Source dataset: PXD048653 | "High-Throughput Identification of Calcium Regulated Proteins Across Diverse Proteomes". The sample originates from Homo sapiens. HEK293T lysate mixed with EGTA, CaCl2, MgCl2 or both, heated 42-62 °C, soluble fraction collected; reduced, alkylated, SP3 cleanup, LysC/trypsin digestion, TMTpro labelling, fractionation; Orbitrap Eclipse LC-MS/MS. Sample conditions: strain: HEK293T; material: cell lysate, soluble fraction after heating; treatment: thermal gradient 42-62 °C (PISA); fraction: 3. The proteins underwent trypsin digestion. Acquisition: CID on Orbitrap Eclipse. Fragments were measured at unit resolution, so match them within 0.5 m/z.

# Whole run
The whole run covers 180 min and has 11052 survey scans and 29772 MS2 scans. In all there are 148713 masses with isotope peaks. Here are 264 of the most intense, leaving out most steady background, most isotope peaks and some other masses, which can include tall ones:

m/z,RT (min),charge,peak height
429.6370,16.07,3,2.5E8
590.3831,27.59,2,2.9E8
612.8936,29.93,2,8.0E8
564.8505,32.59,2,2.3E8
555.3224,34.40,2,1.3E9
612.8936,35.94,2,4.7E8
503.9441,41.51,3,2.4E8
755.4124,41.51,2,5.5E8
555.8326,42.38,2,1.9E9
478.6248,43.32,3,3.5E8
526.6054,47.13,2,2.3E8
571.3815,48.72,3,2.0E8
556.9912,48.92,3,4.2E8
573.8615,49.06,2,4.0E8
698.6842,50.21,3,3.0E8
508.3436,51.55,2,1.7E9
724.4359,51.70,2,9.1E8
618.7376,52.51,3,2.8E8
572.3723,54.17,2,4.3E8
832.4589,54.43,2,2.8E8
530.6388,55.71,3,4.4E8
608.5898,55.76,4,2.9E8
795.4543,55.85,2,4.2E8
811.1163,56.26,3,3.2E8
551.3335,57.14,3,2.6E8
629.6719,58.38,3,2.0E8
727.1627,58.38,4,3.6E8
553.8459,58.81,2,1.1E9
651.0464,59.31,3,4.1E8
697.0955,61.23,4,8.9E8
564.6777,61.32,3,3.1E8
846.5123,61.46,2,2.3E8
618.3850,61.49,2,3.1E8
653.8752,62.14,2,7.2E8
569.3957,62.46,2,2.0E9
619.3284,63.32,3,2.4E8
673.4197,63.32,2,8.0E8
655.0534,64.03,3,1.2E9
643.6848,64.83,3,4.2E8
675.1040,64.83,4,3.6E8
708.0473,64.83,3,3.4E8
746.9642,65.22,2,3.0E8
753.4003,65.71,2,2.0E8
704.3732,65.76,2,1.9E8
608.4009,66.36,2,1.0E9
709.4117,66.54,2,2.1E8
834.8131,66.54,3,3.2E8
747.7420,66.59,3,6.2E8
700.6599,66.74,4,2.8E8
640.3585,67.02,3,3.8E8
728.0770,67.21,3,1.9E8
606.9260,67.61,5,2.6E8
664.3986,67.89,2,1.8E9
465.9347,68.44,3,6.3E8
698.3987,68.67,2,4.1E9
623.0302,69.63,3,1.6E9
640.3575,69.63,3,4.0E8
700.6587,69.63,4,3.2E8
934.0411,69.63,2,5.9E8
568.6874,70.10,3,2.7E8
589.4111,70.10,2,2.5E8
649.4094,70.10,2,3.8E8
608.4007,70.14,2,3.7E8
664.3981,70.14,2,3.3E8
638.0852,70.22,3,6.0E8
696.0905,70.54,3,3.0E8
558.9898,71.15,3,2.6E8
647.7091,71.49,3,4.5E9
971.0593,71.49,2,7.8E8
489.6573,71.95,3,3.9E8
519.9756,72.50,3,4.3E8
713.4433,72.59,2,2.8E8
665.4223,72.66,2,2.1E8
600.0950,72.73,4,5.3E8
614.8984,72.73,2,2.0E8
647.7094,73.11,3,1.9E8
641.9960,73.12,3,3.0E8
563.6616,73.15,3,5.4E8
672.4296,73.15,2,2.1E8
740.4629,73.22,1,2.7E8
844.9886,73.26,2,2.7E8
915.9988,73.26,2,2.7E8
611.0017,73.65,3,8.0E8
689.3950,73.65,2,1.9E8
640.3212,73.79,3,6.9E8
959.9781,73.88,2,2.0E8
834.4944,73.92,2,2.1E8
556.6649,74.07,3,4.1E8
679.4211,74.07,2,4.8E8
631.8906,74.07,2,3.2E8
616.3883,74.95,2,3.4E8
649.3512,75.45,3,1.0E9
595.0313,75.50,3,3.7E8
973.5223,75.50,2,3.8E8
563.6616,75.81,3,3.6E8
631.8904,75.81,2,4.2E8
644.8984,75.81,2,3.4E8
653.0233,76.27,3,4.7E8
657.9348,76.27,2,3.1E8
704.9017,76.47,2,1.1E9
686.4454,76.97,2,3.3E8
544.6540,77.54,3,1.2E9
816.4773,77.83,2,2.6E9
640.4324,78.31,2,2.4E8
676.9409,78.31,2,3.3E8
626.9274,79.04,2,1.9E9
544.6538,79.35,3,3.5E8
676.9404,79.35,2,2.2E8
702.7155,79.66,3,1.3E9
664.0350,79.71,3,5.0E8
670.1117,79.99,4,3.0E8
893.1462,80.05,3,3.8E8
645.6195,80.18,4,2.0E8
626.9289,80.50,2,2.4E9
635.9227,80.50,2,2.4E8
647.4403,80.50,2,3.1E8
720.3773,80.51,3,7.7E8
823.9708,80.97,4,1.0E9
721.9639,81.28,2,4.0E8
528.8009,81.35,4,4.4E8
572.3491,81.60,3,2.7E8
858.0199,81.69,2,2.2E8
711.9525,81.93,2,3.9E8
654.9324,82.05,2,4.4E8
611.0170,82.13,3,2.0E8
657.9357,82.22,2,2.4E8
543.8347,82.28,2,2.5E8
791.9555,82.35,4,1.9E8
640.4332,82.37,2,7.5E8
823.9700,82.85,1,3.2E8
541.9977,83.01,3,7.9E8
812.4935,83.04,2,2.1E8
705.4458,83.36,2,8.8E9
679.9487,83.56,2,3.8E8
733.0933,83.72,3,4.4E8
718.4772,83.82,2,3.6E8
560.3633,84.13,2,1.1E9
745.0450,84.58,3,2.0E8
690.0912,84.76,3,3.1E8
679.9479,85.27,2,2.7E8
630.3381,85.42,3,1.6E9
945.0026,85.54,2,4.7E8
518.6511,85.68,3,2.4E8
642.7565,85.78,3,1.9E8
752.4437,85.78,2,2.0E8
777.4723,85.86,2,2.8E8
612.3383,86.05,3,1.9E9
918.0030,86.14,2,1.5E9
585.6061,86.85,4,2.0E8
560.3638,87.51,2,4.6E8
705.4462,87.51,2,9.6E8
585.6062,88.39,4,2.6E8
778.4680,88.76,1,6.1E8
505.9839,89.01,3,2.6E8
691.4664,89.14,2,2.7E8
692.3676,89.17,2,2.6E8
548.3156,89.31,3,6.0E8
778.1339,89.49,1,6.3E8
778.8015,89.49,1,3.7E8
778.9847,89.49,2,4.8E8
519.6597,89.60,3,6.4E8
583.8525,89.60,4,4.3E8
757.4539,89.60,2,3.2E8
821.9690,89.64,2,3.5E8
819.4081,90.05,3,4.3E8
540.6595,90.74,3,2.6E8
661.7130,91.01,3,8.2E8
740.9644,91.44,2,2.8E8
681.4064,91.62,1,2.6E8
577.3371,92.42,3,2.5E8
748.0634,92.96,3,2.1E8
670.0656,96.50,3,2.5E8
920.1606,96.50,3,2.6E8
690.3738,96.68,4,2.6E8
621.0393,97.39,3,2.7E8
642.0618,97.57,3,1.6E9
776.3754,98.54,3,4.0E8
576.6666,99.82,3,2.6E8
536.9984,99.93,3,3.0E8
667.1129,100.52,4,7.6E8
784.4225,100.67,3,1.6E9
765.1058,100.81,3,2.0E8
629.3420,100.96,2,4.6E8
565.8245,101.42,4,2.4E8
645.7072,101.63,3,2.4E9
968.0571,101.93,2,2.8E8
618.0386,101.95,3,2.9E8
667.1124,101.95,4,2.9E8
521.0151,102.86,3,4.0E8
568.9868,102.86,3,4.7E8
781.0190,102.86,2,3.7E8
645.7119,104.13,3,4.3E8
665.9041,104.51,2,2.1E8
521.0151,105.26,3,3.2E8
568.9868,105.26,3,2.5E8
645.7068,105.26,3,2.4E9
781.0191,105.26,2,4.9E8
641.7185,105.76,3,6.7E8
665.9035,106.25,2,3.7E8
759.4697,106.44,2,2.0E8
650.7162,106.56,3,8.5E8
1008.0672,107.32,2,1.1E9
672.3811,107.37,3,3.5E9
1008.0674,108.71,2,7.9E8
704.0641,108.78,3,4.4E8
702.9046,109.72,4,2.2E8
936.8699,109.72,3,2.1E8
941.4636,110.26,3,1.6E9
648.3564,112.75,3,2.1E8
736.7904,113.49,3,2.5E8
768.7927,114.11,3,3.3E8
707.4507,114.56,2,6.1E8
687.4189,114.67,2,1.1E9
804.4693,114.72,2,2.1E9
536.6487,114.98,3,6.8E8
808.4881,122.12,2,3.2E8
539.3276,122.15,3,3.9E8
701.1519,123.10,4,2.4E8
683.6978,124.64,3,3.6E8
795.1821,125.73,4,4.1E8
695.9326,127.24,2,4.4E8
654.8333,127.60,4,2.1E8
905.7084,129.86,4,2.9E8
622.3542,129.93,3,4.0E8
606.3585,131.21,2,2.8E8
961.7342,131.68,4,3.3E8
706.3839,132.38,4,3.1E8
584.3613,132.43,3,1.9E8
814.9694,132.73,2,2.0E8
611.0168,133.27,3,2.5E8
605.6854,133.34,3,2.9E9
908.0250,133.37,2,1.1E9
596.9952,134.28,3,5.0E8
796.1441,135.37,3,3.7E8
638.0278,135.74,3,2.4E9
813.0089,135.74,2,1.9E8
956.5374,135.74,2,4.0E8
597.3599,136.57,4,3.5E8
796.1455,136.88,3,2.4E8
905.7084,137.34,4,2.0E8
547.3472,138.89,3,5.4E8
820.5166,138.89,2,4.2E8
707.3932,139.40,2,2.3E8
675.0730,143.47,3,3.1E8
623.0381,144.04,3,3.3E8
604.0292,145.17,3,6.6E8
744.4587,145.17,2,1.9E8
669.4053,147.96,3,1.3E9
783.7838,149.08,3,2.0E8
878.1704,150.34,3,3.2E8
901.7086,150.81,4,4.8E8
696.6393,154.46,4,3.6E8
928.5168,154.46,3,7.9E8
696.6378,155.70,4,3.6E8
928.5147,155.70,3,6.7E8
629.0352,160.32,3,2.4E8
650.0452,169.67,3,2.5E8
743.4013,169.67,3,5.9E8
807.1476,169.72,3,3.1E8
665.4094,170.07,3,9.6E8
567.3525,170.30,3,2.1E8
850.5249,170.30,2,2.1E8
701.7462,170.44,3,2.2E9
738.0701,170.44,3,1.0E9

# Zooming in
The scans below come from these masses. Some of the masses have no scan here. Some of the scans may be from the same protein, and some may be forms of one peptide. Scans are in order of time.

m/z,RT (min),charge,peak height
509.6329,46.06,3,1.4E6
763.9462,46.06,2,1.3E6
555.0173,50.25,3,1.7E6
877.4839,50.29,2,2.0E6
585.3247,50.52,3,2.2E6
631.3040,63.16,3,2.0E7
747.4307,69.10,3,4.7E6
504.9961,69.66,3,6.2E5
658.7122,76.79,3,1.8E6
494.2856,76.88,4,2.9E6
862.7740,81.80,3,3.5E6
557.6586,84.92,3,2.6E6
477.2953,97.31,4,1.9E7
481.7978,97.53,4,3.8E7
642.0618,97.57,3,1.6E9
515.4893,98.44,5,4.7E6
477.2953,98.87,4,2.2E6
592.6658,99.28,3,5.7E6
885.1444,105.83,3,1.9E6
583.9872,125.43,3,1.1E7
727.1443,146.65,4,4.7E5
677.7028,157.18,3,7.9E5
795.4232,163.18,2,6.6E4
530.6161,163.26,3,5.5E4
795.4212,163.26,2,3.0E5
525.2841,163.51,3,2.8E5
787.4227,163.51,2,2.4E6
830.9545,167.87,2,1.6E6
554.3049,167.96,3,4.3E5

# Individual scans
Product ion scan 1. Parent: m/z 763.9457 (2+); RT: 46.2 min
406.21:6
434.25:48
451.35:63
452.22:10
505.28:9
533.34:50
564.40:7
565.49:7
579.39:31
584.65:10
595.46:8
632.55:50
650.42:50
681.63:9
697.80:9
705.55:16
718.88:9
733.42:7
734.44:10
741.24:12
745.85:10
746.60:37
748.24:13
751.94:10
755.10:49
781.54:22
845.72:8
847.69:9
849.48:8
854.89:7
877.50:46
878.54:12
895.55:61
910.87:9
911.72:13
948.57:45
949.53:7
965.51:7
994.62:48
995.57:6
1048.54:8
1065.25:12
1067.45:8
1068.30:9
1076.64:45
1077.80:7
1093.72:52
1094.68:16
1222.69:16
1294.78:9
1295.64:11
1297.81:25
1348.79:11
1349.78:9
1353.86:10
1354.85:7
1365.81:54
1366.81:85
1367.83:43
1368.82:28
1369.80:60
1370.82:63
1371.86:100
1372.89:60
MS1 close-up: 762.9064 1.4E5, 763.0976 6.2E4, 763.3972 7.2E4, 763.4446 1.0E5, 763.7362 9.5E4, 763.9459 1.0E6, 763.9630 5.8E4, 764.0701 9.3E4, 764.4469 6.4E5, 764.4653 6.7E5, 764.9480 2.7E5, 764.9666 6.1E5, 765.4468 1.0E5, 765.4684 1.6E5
Best hit: (+304.21)-EVVNMAQK(+304.21) (very high, 99%)
Protein: Glutathione S-transferase A4 (GSTA4, O15217)
Fragment annotation: a1 = 406.21, b1 = 434.25, y1 = 451.35, y1 isotope = 452.22, a2 = 505.28, b2 = 533.34, y2 = 579.39, b3 or y3-H2O = 632.55, y3 = 650.42, b4 = 746.60, parent-H2O++ = 755.10, y4 = 781.54, b5 = 877.50, y5 = 895.55, b6 = 948.57, b6 isotope = 949.53, y6 = 994.62, y6 isotope = 995.57, a7 = 1048.54, b7 = 1076.64, b7 isotope = 1077.80, y7 = 1093.72, y7 isotope = 1094.68

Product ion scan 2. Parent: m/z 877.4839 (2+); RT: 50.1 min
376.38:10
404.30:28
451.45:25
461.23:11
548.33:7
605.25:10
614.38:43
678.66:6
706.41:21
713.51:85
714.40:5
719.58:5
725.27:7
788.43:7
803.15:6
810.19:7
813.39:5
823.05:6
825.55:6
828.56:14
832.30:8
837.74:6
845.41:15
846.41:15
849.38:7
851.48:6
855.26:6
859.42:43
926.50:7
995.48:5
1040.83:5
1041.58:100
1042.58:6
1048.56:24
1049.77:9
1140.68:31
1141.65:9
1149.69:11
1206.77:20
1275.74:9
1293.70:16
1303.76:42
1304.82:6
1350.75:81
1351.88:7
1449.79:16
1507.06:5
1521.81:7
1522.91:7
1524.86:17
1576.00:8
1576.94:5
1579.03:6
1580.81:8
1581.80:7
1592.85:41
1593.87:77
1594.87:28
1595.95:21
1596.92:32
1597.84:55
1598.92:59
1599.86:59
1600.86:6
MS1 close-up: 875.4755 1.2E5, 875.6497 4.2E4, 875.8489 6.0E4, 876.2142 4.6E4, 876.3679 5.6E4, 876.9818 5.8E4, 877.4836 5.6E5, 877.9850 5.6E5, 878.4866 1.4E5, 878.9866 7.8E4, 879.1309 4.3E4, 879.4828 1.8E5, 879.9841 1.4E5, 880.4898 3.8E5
Best hit: (+304.21)-VGSGTYGDVYK(+304.21) (very high, 99%)
Protein: Mitogen-activated protein kinase kinase kinase kinase 5 (MAP4K5, Q9Y4K4)
Fragment annotation: a1 = 376.38, b1 = 404.30, y1 = 451.45, b2 = 461.23, b3 = 548.33, b4 = 605.25, y2 = 614.38, b5 = 706.41, y3 = 713.51, y3 isotope = 714.40, y4 = 828.56, b6-H2O = 851.48, b7 = 926.50, b8 = 1041.58, b8 isotope = 1042.58, y6 = 1048.56, b9 = 1140.68, b9 isotope = 1141.65, y7 = 1149.69, y8 = 1206.77, y9-H2O or a10 = 1275.74, y9 = 1293.70, b10 = 1303.76, b10 isotope = 1304.82, y10 = 1350.75, y10 isotope = 1351.88

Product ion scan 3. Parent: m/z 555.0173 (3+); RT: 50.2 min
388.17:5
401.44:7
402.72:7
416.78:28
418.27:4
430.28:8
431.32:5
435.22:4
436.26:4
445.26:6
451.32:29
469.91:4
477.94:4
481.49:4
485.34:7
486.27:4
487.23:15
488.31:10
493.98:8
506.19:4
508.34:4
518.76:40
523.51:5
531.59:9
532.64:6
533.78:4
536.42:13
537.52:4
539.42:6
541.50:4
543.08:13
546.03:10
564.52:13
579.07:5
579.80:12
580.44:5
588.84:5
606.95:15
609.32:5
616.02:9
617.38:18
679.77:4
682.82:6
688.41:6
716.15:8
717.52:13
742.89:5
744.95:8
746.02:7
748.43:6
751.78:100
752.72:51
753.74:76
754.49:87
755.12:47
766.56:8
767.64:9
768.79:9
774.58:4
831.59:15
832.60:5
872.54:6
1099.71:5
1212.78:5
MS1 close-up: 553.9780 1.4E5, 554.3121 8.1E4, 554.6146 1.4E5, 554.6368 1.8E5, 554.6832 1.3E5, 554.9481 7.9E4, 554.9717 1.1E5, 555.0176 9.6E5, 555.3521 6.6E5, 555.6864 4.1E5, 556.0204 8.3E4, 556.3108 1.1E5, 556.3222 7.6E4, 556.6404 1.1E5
Best hit: (+304.21)-LREEGPIIK(+304.21) (very high, 98%)
Protein: Rho guanine nucleotide exchange factor 11 (ARHGEF11, O15085)
Fragment annotation: b4++ or y5++ = 416.78, b1 = 418.27, b5++ = 445.26, y1 = 451.32, b6++ = 493.98, y7-H2O++ = 536.42, y2 = 564.52, b8++ = 606.95, y4 = 774.58, y5 = 831.59, b7 = 1099.71, b8 = 1212.78

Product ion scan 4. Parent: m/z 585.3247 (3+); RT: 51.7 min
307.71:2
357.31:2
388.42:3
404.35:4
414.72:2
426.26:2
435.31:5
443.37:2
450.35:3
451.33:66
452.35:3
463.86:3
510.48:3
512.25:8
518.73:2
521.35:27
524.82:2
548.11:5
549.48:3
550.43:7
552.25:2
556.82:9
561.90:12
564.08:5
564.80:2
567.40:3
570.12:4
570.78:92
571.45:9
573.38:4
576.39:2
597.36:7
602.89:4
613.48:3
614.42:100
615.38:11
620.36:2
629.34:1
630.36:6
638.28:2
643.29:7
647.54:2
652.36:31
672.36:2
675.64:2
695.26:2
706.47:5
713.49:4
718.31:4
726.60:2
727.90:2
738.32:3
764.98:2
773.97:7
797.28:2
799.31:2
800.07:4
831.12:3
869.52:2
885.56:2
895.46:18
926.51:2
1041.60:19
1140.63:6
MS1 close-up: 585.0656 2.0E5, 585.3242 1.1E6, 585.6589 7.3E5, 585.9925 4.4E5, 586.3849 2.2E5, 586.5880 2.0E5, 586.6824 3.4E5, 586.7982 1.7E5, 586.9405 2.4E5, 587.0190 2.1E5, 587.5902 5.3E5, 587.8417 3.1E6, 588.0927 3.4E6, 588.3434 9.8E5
The same neutral mass as scan 2, at another charge, but 2 min later. The peaks in common include that scan's b1, b5, b7, b8, b9, y1, y2 and y3.
Best hit: (+304.21)-VGSGTYGDVYK(+304.21) (very high, 99%)
Protein: Mitogen-activated protein kinase kinase kinase kinase 5 (MAP4K5, Q9Y4K4)
Fragment annotation: y2++ = 307.71, y3++ = 357.31, b1 = 404.35, y1 = 451.33, y1 isotope = 452.35, b7++ = 463.86, b8-H2O++ = 512.25, b8++ = 521.35, y6++ = 524.82, b9-H2O++ = 561.90, b9++ = 570.78, y2-NH3 = 597.36, y2 = 614.42, y2 isotope = 615.38, b10++ = 652.36, b5 = 706.47, y3 = 713.49, b6 = 869.52, y5 = 885.56, b7 = 926.51, b8 = 1041.60, b9 = 1140.63

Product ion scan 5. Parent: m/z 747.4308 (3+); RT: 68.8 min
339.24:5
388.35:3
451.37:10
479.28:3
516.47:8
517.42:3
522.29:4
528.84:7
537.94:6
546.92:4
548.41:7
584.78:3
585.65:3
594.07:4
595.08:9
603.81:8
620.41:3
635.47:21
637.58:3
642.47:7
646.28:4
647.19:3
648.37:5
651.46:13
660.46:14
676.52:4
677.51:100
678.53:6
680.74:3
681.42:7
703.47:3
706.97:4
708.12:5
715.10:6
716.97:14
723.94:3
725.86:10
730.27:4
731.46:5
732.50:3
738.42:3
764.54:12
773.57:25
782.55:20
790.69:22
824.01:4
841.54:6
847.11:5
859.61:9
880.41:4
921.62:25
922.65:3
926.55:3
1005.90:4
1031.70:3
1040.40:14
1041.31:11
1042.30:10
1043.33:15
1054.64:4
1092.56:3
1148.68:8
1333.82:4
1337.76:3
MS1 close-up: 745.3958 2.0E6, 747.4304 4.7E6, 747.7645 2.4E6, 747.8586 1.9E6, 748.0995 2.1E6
Best hit: SAAETVTK(+304.21)GGIMLPEK(+304.21) (very high, 99%)
Protein: 10 kDa heat shock protein, mitochondrial (HSPE1, P61604)
Fragment annotation: y1 = 451.37, b10-H2O++ = 595.08, b7-H2O = 642.47, b11-H2O++ = 651.46, y3 = 677.51, y3 isotope = 678.53, b12-H2O++ = 716.97, b12++ = 725.86, y4-NH3 or b13-H2O++ = 773.57, y4 = 790.69, y10++ = 841.54, y5 = 921.62, y5 isotope = 922.65, y8 = 1148.68

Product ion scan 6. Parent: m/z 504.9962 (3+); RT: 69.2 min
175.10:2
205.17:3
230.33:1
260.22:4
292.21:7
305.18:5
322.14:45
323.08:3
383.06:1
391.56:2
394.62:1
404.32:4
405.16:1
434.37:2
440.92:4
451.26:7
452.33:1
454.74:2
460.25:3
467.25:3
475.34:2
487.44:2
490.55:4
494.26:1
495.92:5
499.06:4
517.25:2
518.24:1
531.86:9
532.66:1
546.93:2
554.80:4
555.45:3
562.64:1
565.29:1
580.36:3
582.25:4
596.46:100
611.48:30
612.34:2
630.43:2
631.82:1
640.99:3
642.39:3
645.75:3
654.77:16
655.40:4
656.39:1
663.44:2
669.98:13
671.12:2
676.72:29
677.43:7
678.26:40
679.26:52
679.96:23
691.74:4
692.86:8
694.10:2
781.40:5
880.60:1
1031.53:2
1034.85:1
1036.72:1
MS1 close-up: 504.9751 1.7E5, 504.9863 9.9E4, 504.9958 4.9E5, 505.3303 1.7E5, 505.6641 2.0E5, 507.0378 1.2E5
Best hit: (+304.21)-VLIK(+304.21)EFR (very high, 98%)
Protein: Phosphatidylinositol transfer protein beta isoform (PITPNB, P48739)
Fragment annotation: y2-NH3 = 305.18, y2 = 322.14, b1 = 404.32, b1 isotope = 405.16, y3 = 451.26, y3 isotope = 452.33, b2 = 517.25, b4++ = 531.86, y6++ = 555.45, b5++ = 596.46, b6++ = 669.98

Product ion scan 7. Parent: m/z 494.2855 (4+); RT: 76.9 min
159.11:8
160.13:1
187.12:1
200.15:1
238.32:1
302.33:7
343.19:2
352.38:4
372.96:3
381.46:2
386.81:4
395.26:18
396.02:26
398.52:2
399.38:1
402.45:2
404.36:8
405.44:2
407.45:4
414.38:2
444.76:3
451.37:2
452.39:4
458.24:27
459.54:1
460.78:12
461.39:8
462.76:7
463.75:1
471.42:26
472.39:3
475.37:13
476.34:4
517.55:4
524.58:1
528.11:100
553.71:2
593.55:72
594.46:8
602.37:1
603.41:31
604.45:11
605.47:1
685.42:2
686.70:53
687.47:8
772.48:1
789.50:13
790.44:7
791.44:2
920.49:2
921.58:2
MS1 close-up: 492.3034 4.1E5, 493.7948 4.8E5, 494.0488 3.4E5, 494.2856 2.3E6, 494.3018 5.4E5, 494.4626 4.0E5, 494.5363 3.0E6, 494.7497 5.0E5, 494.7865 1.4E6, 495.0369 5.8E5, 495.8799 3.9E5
Best hit: (+304.21)-VAQWMIQQPHK(+304.21) (very high, 99%)
Protein: Adenosine kinase (ADK, P55263)
Fragment annotation: immonium W = 159.11, y3++ = 343.19, y6+++ = 352.38, b4++ = 395.26, y7+++ = 396.02, b1 = 404.36, b1 isotope = 405.44, y4++ = 407.45, y1 = 451.37, y8+++ = 458.24, b5++ = 460.78, y5++ = 471.42, b2 = 475.37, b2 isotope = 476.34, b6++ = 517.55, y6++ = 528.11, y7++ = 593.55, b3 = 603.41, b3 isotope = 604.45, y8++ = 686.70, b4 = 789.50, b4 isotope = 790.44, b5 = 920.49

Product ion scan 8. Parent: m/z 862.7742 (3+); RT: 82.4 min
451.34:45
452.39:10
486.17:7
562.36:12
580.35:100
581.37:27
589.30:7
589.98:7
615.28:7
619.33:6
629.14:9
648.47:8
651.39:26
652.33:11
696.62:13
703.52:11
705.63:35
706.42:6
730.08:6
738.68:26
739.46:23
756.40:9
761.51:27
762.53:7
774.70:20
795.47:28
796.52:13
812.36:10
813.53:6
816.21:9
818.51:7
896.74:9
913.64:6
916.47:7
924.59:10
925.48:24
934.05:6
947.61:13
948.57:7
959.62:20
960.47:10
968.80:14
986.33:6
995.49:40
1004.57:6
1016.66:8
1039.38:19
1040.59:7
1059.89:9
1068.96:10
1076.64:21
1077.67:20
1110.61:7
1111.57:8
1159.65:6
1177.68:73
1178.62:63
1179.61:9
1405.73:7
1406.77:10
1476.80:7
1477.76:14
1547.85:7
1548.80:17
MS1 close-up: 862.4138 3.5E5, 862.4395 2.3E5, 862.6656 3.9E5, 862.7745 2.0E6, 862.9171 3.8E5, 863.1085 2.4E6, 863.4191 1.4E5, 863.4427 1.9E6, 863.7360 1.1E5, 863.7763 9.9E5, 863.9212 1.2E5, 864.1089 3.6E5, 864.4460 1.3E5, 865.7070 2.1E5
Best hit: (+304.21)-TELLGEETPMAADEGSAEK(+304.21) (very high, 99%)
Protein: Histone-lysine N-methyltransferase EHMT1 (EHMT1, Q9H9B1)
Fragment annotation: y1 = 451.34, y1 isotope = 452.39, y2-H2O = 562.36, y2 = 580.35, y2 isotope = 581.37, b8++ = 589.30, b9-H2O++ = 629.14, b3 = 648.47, y3 = 651.39, y3 isotope = 652.33, y11-H2O++ = 696.62, b10++ = 703.52, y11++ = 705.63, b11-H2O++ = 730.08, b4 = 761.51, b4 isotope = 762.53, b12++ = 774.70, y5 = 795.47, y5 isotope = 796.52, b5 = 818.51, b14++ = 896.74, y15++ = 913.64, y6 = 924.59, b6 = 947.61, b6 isotope = 948.57, b16-H2O++ = 959.62, b16++ = 968.80, b18++ = 1068.96, b7 = 1076.64, y8 = 1110.61, b8-H2O = 1159.65, b8 = 1177.68, b8 isotope = 1178.62, b10 = 1405.73, b11 = 1476.80, b12 = 1547.85

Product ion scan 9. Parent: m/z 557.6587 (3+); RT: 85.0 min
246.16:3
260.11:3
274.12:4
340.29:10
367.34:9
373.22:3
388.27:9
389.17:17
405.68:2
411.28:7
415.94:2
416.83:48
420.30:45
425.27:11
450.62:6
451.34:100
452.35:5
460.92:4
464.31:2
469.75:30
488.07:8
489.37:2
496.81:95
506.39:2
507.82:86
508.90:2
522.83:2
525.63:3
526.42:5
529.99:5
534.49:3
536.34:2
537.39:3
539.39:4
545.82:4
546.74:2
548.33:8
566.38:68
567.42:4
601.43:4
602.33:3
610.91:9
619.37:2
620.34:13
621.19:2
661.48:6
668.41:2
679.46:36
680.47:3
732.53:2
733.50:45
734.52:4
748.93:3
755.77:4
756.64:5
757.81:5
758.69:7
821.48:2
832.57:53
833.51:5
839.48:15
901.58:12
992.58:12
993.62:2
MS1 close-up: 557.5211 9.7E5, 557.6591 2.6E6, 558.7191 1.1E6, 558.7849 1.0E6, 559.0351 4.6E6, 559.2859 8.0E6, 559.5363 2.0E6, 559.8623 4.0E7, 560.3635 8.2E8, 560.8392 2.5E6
Best hit: (+304.21)-DTVLVC(+57.02)LDK(+304.21) (very high, 99%)
Protein: Mitogen-activated protein kinase kinase kinase kinase 5 (MAP4K5, Q9Y4K4)
Fragment annotation: y3++ = 340.29, b4++ = 367.34, b5++ = 416.83, b1 or y4++ = 420.30, y1 = 451.34, y1 isotope = 452.35, y5++ = 469.75, b6++ = 496.81, y6++ = 526.42, y2-H2O = 548.33, y2 = 566.38, y2 isotope = 567.42, b8++ = 610.91, b3 = 620.34, b3 isotope = 621.19, y3-H2O = 661.48, y3 = 679.46, y3 isotope = 680.47, b4 = 733.50, b4 isotope = 734.52, b5 = 832.57, b5 isotope = 833.51, y4 = 839.48, b6 = 992.58, b6 isotope = 993.62

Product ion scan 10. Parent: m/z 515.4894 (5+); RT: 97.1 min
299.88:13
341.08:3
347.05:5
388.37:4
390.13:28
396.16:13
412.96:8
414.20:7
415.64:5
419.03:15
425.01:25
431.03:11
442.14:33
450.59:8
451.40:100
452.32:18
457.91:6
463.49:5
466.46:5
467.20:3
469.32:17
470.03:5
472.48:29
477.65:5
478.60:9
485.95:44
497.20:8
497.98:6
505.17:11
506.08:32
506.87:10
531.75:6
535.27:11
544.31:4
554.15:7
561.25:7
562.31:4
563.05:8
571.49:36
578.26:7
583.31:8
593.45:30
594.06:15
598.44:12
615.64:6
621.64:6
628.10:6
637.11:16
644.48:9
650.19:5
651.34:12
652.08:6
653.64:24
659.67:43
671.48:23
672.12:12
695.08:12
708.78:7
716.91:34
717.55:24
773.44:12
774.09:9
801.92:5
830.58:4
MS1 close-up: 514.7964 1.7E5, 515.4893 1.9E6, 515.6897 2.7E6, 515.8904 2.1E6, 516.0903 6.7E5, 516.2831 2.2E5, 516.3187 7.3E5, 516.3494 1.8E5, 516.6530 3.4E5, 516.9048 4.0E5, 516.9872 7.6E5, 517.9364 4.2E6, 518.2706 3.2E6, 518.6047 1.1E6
Best hit: (+304.21)-SK(+304.21)LTFSC(+57.02)LGGSDNFK(+304.21) (very high, 99%)
Protein: Prostaglandin E synthase 3 (PTGES3, Q15185)
Fragment annotation: y2++ = 299.88, b2++ = 412.96, y1 = 451.40, y1 isotope = 452.32, b3++ = 469.32, y8++ = 571.49, b5++ = 593.45, y2 = 598.44, b6++ = 637.11, y9++ = 651.34, y10++ = 695.08, b7++ = 716.91, b8++ = 773.44, b9++ = 801.92, b10++ = 830.58

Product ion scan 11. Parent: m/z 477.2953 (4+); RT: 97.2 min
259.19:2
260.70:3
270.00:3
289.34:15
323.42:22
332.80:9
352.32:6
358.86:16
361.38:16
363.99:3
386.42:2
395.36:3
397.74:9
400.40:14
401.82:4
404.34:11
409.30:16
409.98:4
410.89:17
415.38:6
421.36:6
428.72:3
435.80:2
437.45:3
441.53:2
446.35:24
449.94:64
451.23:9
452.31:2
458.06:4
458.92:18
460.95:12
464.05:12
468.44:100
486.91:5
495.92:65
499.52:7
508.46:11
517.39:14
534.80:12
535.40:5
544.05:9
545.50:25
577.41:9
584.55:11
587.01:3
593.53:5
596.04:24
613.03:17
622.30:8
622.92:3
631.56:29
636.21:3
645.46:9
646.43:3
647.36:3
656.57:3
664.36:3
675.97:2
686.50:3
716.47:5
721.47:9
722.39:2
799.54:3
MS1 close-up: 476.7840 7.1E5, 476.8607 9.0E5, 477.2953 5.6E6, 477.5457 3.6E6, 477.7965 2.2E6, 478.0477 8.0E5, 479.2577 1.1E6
Best hit: (+304.21)-VLQATVVAVGSGS(-18.01)K(+304.21) (moderate, 80%); else (+304.21)-VLQATVVAVGS(-18.01)GSK(+304.21) (very low, 10%)
The doubt is over which residue is modified.
Protein: 10 kDa heat shock protein, mitochondrial (HSPE1, P61604)
Fragment annotation for the first candidate: y3++ = 289.34, y4++ = 332.80, y5++ = 361.38, b1 = 404.34, y6++ = 410.89, y7++ = 446.35, y1 = 451.23, y1 isotope = 452.31, y8++ = 495.92, b7++ = 508.46, b2 = 517.39, b8++ = 544.05, y9++ = 545.50, y3 = 577.41, b9-H2O++ = 584.55, y10++ = 596.04, b10-H2O++ = 613.03, y11++ = 631.56, b3 = 645.46, y4 = 664.36, b4 = 716.47, y5 = 721.47, y5 isotope = 722.39, b5-H2O = 799.54

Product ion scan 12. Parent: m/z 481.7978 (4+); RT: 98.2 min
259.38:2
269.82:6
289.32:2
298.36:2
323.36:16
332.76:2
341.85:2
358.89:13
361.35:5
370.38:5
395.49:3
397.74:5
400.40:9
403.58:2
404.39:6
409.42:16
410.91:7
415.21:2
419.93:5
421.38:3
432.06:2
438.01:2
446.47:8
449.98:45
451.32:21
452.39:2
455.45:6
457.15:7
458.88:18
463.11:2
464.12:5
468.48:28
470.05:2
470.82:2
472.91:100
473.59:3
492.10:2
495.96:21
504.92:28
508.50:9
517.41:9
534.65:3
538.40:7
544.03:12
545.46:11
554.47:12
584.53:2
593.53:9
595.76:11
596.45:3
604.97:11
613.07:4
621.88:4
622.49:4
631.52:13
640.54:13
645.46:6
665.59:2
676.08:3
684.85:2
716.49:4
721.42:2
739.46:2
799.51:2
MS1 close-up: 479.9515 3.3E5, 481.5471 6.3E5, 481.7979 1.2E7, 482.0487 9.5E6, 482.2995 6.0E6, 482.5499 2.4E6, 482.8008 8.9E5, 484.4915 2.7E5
Best hit: (+304.21)-VLQATVVAVGSGSK(+304.21) (very high, 99%)
Protein: 10 kDa heat shock protein, mitochondrial (HSPE1, P61604)
Fragment annotation: b3++ = 323.36, b4++ = 358.89, b1 = 404.39, y1 = 451.32, y1 isotope = 452.39, y7++ = 455.45, y8-H2O++ = 495.96, y8++ = 504.92, b7++ = 508.50, b2 = 517.41, y2 = 538.40, b8++ = 544.03, y9-H2O++ = 545.46, y9++ = 554.47, b9++ = 593.53, y10++ = 604.97, y11-H2O++ = 631.52, y11++ = 640.54, b3 = 645.46, b4 = 716.49, y5-H2O = 721.42

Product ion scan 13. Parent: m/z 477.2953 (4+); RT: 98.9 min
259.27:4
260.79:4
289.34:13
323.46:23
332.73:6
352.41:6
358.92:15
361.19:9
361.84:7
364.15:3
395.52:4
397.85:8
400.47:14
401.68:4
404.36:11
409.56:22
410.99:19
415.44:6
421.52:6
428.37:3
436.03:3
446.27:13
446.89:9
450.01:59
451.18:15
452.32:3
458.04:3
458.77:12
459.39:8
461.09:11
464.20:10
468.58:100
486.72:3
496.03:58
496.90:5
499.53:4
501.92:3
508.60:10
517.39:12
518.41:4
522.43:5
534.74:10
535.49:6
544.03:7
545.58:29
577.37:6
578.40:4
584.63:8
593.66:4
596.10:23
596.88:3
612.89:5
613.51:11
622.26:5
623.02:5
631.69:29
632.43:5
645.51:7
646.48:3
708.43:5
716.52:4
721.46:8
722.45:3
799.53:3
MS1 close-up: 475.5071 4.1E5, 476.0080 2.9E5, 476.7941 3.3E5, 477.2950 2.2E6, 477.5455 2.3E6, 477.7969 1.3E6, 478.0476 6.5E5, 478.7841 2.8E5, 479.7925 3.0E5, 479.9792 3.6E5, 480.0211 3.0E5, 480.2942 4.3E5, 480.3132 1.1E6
Compared with scan 12, this peptide measures about 18.01 Da lighter. The peaks in common include scan 12's b1, b2, b3, b4 and b7++. Moved by the same mass, divided by the ion's charge: scan 12's y7++ to 446.27, y8++ to 496.03, y9++ to 545.58, y10++ to 596.10, y11++ to 631.69.
Best hit: (+304.21)-VLQATVVAVGSGS(-18.01)K(+304.21) (high, 85%); else (+304.21)-VLQATVVAVGS(-18.01)GSK(+304.21) (very low, 5%)
The doubt is over which residue is modified.
Protein: 10 kDa heat shock protein, mitochondrial (HSPE1, P61604)
Fragment annotation for the first candidate: y3++ = 289.34, b1 = 404.36, y6++ = 410.99, y7++ = 446.27, y8++ = 496.03, b7++ = 508.60, b2 = 517.39, b2 isotope = 518.41, y9++ = 545.58, y3 = 577.37, y10++ = 596.10, y11++ = 631.69, b3 = 645.51, b4 = 716.52, y5 = 721.46, y5 isotope = 722.45, b5-H2O = 799.53

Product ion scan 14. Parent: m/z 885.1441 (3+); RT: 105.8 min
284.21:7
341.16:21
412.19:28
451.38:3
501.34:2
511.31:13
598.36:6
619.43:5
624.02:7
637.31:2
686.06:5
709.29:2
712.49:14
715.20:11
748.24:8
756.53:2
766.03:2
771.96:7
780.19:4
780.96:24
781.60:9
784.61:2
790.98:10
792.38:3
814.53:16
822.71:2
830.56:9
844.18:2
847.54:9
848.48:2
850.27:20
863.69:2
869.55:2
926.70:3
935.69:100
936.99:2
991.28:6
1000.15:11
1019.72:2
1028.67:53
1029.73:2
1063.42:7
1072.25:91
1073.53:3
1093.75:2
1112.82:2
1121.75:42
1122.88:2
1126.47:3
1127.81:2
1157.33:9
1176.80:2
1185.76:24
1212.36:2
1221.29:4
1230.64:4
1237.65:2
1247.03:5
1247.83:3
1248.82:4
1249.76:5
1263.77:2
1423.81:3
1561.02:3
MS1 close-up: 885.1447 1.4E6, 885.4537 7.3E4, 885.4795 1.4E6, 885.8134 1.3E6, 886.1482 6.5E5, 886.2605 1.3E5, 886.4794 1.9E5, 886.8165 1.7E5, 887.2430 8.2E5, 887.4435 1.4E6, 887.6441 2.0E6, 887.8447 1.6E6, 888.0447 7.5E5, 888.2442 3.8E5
Best hit: (+42.01)-AVAGAVSGEPLVHWC(+57.02)TQQLRK(+304.21) (very high, 99%)
Protein: Activating signal cointegrator 1 (TRIP4, Q15650)
Fragment annotation: b3 = 284.21, b4 = 341.16, b5 = 412.19, y1 = 451.38, b6 = 511.31, b7 = 598.36, y7++ = 619.43, b8-H2O = 637.31, y8++ = 712.49, y15+++ = 715.20, y16+++ = 748.24, y9++ = 780.96, y18+++ = 790.98, y19+++ = 814.53, y20+++ = 847.54, y12-H2O++ = 926.70, y12++ = 935.69, y13-H2O++ = 991.28, y13++ = 1000.15, y14-H2O++ = 1019.72, y14++ = 1028.67, y15++ = 1072.25, y16-H2O++ = 1112.82, y16++ = 1121.75, y17++ = 1157.33, y18++ = 1185.76, y19++ = 1221.29, b13 = 1230.64, y7 = 1237.65, y8 = 1423.81, y9 = 1561.02

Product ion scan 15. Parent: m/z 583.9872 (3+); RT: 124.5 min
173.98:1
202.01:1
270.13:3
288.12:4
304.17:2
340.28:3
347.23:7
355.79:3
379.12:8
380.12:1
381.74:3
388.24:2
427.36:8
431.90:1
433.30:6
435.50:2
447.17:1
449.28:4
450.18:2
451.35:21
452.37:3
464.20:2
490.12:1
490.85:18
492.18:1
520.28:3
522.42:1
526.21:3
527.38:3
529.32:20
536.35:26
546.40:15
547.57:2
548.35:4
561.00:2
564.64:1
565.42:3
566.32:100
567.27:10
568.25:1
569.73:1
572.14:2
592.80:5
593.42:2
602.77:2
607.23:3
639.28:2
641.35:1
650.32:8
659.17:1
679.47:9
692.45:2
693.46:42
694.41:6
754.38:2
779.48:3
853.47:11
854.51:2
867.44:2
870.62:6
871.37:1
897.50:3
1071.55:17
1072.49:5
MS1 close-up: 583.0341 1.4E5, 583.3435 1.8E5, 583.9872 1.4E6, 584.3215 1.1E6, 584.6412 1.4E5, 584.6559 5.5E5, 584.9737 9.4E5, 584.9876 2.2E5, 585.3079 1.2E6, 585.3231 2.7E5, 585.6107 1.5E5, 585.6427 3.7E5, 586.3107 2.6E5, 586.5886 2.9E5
Best hit: (+304.21)-QLFC(+57.02)W(+31.99)IDK(+304.21) (low, 45%); else (+304.21)-QLFC(+57.02)W(+31.99)LDK(+304.21) (low, 45%)
Leucine and isoleucine cannot be told apart here.
Protein: Phosphatidylinositol transfer protein beta isoform (PITPNB, P48739) (or a close relative)
Fragment annotation for the first candidate: y3++ = 340.28, b4++ = 427.36, y4++ = 449.28, y1 = 451.35, y1 isotope = 452.37, y5++ or b2-NH3 = 529.32, b5++ = 536.35, b2 = 546.40, b2 isotope = 547.57, y2-H2O = 548.35, y2 = 566.32, y2 isotope = 567.27, b6++ = 592.80, y3 = 679.47, b3 = 693.46, b3 isotope = 694.41, b4 = 853.47, b4 isotope = 854.51, y4 = 897.50, b5 = 1071.55, b5 isotope = 1072.49

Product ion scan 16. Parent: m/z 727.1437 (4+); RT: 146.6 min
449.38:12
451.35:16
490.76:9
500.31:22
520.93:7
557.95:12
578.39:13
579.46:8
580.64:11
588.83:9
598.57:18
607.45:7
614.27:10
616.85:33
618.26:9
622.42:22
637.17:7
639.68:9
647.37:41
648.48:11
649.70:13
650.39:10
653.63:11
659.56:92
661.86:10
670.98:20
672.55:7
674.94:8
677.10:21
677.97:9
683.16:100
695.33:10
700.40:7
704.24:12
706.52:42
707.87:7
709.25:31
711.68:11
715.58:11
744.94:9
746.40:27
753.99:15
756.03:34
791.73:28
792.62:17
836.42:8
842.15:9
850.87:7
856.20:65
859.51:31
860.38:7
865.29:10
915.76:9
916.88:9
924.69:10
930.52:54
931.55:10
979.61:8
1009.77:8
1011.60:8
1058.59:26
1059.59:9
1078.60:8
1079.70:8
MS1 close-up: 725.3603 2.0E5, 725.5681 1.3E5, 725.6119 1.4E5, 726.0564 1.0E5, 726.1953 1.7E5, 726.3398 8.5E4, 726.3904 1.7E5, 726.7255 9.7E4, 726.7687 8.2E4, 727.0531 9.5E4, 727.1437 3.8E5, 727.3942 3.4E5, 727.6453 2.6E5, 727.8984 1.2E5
Best hit: (+304.21)-GRPGPETDLLAVAEHQALVFGGGPGR (very high, 99%)
Protein: BLOC-1-related complex subunit 6 (BORCS6, Q96GS4)
Fragment annotation: b8++ = 557.95, b15+++ = 616.85, y7 = 647.37, y7 isotope = 648.48, b16+++ = 659.56, b10++ = 670.98, b4 = 672.55, b17+++ = 683.16, b11++ = 706.52, y8 = 746.40, b12++ = 756.03, b13++ = 791.73, b14++ = 856.20, y9 = 859.51, y9 isotope = 860.38, b15++ = 924.69, y10 = 930.52, y10 isotope = 931.55, y11 = 1058.59, y11 isotope = 1059.59

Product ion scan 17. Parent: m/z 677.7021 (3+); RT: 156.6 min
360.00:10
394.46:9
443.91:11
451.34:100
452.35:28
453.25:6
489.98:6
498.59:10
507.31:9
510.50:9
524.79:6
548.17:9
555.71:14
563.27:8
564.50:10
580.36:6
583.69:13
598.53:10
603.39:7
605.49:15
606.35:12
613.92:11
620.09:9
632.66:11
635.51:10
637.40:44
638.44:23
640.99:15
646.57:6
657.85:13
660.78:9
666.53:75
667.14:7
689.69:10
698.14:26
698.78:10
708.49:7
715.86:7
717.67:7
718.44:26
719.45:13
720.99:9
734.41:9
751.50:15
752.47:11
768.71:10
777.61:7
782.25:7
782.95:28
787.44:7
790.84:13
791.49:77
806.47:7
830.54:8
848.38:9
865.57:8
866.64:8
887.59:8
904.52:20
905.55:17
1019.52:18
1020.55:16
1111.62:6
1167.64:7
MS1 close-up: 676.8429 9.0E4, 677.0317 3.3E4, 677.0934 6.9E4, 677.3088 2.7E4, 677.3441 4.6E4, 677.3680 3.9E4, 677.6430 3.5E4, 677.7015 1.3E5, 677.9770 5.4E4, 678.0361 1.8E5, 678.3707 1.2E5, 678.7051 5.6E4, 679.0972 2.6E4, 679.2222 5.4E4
Best hit: (+304.21)-NWLSVDFNNWK(+304.21) (very high, 99%)
Protein: Prostaglandin E synthase 3 (PTGES3, Q15185)
Fragment annotation: b5-H2O++ = 443.91, y1 = 451.34, y1 isotope = 452.35, b6++ = 510.50, y6++ = 564.50, y7++ = 613.92, y2 = 637.40, y2 isotope = 638.44, b8++ = 640.99, b9++ = 698.14, b3 = 718.44, b3 isotope = 719.45, y3-NH3 = 734.41, y3 = 751.50, b4-H2O = 787.44, b10++ = 790.84, y4 = 865.57, b5-NH3 = 887.59, b5 = 904.52, b6 = 1019.52

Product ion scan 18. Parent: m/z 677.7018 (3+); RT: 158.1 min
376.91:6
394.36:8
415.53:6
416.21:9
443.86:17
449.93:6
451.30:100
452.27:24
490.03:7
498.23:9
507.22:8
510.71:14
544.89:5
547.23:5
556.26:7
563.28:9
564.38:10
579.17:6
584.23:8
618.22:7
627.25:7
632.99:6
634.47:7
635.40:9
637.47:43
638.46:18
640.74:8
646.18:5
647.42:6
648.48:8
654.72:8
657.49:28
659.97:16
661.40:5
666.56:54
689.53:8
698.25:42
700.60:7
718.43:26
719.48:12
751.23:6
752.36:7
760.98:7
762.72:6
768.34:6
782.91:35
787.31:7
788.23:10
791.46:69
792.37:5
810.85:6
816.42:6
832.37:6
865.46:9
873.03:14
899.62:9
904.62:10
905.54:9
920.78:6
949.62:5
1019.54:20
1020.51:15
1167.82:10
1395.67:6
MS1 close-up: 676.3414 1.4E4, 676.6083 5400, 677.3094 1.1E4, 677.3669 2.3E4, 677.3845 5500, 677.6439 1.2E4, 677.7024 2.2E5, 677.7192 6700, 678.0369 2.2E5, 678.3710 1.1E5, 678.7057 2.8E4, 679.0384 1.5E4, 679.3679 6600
Same precursor as scan 17, but 2 min later. Recurring here: scan 17's b6, b6++, b8++, b9++, y1, y2, y4 and y6++.
Best hit: (+304.21)-NWLSVDFNNWK(+304.21) (very high, 99%)
Protein: Prostaglandin E synthase 3 (PTGES3, Q15185)
Fragment annotation: b5-H2O++ = 443.86, y1 = 451.30, y1 isotope = 452.27, b6++ = 510.71, y6++ = 564.38, b7++ = 584.23, y2 = 637.47, y2 isotope = 638.46, b8++ = 640.74, y8-H2O++ = 648.48, y8++ = 657.49, b9++ = 698.25, b3 = 718.43, b3 isotope = 719.48, y4 = 865.46, b5 = 904.62, b6 = 1019.54, b6 isotope = 1020.51

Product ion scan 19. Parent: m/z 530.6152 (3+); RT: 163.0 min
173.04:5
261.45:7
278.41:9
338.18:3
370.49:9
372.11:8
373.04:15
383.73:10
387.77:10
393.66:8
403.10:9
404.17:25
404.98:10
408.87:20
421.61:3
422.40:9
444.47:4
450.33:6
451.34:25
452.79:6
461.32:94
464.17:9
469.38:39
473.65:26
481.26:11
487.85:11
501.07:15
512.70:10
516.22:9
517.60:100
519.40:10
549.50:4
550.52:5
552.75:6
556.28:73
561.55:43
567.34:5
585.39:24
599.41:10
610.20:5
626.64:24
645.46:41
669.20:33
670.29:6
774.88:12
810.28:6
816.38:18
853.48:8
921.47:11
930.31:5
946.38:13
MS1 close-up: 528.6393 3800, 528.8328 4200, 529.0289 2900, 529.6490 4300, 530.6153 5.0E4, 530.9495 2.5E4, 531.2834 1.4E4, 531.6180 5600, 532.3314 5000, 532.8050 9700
Best hit: (+304.21)-VLQEM(+15.99)LSMYR (very high, 99%)
Protein: ADP-ribosylation factor-binding protein GGA2 (GGA2, Q9UJY4)
Fragment annotation: y2 = 338.18, b1 = 404.17, y6++ = 408.87, b5++ = 461.32, y3 = 469.38, y7++ = 473.65, b6++ or b2 = 517.60, y4 = 556.28, b7++ = 561.55, b3 = 645.46, y5 = 669.20, y5 isotope = 670.29, y6 = 816.38, b5 = 921.47

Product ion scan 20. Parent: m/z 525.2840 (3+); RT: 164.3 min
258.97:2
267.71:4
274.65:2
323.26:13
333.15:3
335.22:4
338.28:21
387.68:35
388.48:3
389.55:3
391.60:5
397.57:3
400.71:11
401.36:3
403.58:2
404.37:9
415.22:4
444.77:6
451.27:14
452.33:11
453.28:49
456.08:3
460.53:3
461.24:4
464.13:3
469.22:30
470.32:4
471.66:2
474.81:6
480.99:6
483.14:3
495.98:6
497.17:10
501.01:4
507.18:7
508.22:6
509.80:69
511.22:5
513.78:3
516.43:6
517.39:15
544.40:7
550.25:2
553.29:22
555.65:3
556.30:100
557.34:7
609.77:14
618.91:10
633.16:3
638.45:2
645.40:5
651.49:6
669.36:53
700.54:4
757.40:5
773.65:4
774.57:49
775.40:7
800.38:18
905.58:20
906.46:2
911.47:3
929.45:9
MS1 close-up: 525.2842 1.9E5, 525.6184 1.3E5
Compared with scan 19, this peptide measures about 15.99 Da lighter. Recurring here: scan 19's b1, b3, y2, y3, y4 and y5. Moved by the same mass, divided by the ion's charge: scan 19's b5 to 905.58, b5++ to 453.28, b7++ to 553.29, y6 to 800.38, y6++ to 400.71.
Best hit: (+304.21)-VLQEMLSMYR (very high, 99%)
Protein: ADP-ribosylation factor-binding protein GGA2 (GGA2, Q9UJY4)
Fragment annotation: b3++ = 323.26, y5++ = 335.22, y2 = 338.28, y6++ = 400.71, b1 = 404.37, y3-H2O = 451.27, b5++ = 453.28, y3 = 469.22, y3 isotope = 470.32, b6++ = 509.80, b2 = 517.39, b7++ = 553.29, y4 = 556.30, y4 isotope = 557.34, b8-H2O++ = 609.77, b8++ = 618.91, b3 = 645.40, y5 = 669.36, b4 = 774.57, b4 isotope = 775.40, y6 = 800.38, b5 = 905.58, b5 isotope = 906.46, y7 = 929.45

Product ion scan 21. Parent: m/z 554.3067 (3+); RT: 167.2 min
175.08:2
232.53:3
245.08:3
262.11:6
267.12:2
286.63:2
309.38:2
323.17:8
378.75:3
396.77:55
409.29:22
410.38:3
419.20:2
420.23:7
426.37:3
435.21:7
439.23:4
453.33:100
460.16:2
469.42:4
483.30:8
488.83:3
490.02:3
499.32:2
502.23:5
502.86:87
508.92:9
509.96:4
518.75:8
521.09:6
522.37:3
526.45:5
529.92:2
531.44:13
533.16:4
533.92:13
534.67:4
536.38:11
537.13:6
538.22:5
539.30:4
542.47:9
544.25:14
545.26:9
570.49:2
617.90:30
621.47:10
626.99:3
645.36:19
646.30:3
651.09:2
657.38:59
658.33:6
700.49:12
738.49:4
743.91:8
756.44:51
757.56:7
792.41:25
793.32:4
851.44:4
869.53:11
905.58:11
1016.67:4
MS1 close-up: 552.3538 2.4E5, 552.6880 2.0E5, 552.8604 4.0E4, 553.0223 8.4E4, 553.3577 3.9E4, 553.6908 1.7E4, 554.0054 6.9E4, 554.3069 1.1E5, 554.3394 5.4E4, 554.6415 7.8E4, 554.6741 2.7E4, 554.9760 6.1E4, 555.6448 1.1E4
Best hit: (+304.21)-DPQFLVTFFSR (very high, 99%)
Protein: UPF0598 protein C8orf82 (C8orf82, Q6P1X6)
Fragment annotation: y1 = 175.08, y2 = 262.11, y6++ = 378.75, b4++ = 396.77, y3 = 409.29, y3 isotope = 410.38, b1 = 420.23, b5++ = 453.33, b2-H2O = 499.32, b6++ = 502.86, y8++ = 508.92, b7-H2O++ = 544.25, b8-H2O++ = 617.90, y10++ = 621.47, b8++ = 626.99, b3 = 645.36, b3 isotope = 646.30, y5 = 657.38, y5 isotope = 658.33, b9++ = 700.49, b10++ = 743.91, y6 = 756.44, y6 isotope = 757.56, b4 = 792.41, b4 isotope = 793.32, y7 = 869.53, b5 = 905.58, y8 = 1016.67

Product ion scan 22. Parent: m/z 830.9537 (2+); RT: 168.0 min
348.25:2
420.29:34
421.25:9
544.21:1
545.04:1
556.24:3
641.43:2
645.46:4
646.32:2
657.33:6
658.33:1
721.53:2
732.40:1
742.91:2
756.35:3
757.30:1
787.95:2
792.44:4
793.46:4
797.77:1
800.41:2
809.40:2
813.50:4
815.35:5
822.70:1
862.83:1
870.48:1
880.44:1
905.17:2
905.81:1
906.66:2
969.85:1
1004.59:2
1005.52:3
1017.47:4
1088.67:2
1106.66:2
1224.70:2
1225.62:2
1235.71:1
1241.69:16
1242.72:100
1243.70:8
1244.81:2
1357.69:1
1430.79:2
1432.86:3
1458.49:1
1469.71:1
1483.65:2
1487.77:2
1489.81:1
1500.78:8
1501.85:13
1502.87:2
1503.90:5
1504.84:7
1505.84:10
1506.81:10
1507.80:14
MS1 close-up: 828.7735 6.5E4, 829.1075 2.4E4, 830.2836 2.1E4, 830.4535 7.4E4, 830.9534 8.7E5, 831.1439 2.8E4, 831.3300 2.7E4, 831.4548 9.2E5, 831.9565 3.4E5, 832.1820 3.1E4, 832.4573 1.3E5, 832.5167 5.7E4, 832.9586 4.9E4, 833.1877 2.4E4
Same neutral mass as scan 21, at another charge. Recurring here: that scan's b1, b3, b4, y5 and y6.
Best hit: (+304.21)-DPQFLVTFFSR (very high, 99%)
Protein: UPF0598 protein C8orf82 (C8orf82, Q6P1X6)
Fragment annotation: b1 = 420.29, b1 isotope = 421.25, y4 = 556.24, b3 = 645.46, b3 isotope = 646.32, y5 = 657.33, y5 isotope = 658.33, y6 = 756.35, y6 isotope = 757.30, b4 = 792.44, b6 = 1004.59, y10 = 1241.69

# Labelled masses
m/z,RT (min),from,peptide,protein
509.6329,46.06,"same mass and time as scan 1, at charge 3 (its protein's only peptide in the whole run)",(+304.21)-EVVNMAQK(+304.21),GSTA4 (rests on one peptide)
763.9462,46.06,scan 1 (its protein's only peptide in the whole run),(+304.21)-EVVNMAQK(+304.21),GSTA4 (rests on one peptide)
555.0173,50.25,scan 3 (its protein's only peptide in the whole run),(+304.21)-LREEGPIIK(+304.21),ARHGEF11 (rests on one peptide)
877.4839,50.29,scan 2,(+304.21)-VGSGTYGDVYK(+304.21),MAP4K5
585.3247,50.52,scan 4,(+304.21)-VGSGTYGDVYK(+304.21),MAP4K5
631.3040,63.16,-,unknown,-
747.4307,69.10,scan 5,SAAETVTK(+304.21)GGIMLPEK(+304.21),HSPE1
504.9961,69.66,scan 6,(+304.21)-VLIK(+304.21)EFR,PITPNB
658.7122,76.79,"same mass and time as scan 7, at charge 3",(+304.21)-VAQWMIQQPHK(+304.21),ADK
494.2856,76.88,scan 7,(+304.21)-VAQWMIQQPHK(+304.21),ADK
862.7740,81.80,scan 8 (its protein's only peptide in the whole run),(+304.21)-TELLGEETPMAADEGSAEK(+304.21),EHMT1 (rests on one peptide)
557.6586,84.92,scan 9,(+304.21)-DTVLVC(+57.02)LDK(+304.21),MAP4K5
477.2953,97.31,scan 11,(+304.21)-VLQATVVAVGSGS(-18.01)K(+304.21) (site uncertain),HSPE1
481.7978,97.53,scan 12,(+304.21)-VLQATVVAVGSGSK(+304.21),HSPE1
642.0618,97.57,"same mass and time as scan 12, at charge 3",(+304.21)-VLQATVVAVGSGSK(+304.21),HSPE1
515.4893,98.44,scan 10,(+304.21)-SK(+304.21)LTFSC(+57.02)LGGSDNFK(+304.21),PTGES3
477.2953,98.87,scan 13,(+304.21)-VLQATVVAVGSGS(-18.01)K(+304.21) (site uncertain),HSPE1
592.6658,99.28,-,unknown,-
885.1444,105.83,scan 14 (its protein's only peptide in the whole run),(+42.01)-AVAGAVSGEPLVHWC(+57.02)TQQLRK(+304.21),TRIP4 (rests on one peptide)
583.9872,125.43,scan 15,(+304.21)-QLFC(+57.02)W(+31.99)IDK(+304.21) (I or L uncertain),PITPNB (or a close relative)
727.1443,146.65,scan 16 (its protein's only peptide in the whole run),(+304.21)-GRPGPETDLLAVAEHQALVFGGGPGR,BORCS6 (rests on one peptide)
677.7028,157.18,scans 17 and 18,(+304.21)-NWLSVDFNNWK(+304.21),PTGES3
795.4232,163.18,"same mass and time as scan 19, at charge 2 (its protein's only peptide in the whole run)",(+304.21)-VLQEM(+15.99)LSMYR,GGA2 (rests on one peptide)
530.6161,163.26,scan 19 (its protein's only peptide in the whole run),(+304.21)-VLQEM(+15.99)LSMYR,GGA2 (rests on one peptide)
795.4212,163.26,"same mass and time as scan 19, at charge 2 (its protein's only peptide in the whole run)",(+304.21)-VLQEM(+15.99)LSMYR,GGA2 (rests on one peptide)
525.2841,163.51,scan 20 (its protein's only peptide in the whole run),(+304.21)-VLQEMLSMYR,GGA2 (rests on one peptide)
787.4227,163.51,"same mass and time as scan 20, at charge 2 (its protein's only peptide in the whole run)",(+304.21)-VLQEMLSMYR,GGA2 (rests on one peptide)
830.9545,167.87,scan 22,(+304.21)-DPQFLVTFFSR,C8orf82
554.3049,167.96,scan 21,(+304.21)-DPQFLVTFFSR,C8orf82

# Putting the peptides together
- Scans 2, 4 and 9: 2 peptides of Mitogen-activated protein kinase kinase kinase kinase 5 (MAP4K5, Q9Y4K4). These scans cover residues 26-36 and 737-745 of its 846 residues.
- Scans 5, 11, 12 and 13: 2 peptides of 10 kDa heat shock protein, mitochondrial (HSPE1, P61604). These scans cover residues 21-36 and 41-54 of its 102 residues.
- Scans 6 and 15: 2 peptides of Phosphatidylinositol transfer protein beta isoform (PITPNB, P48739). These scans cover residues 2-8 and 227-234 of its 271 residues. 1 of the peptides could also come from a close relative.
- Scans 10, 17 and 18: 2 peptides of Prostaglandin E synthase 3 (PTGES3, Q15185). These scans cover residues 34-48 and 97-107 of its 160 residues.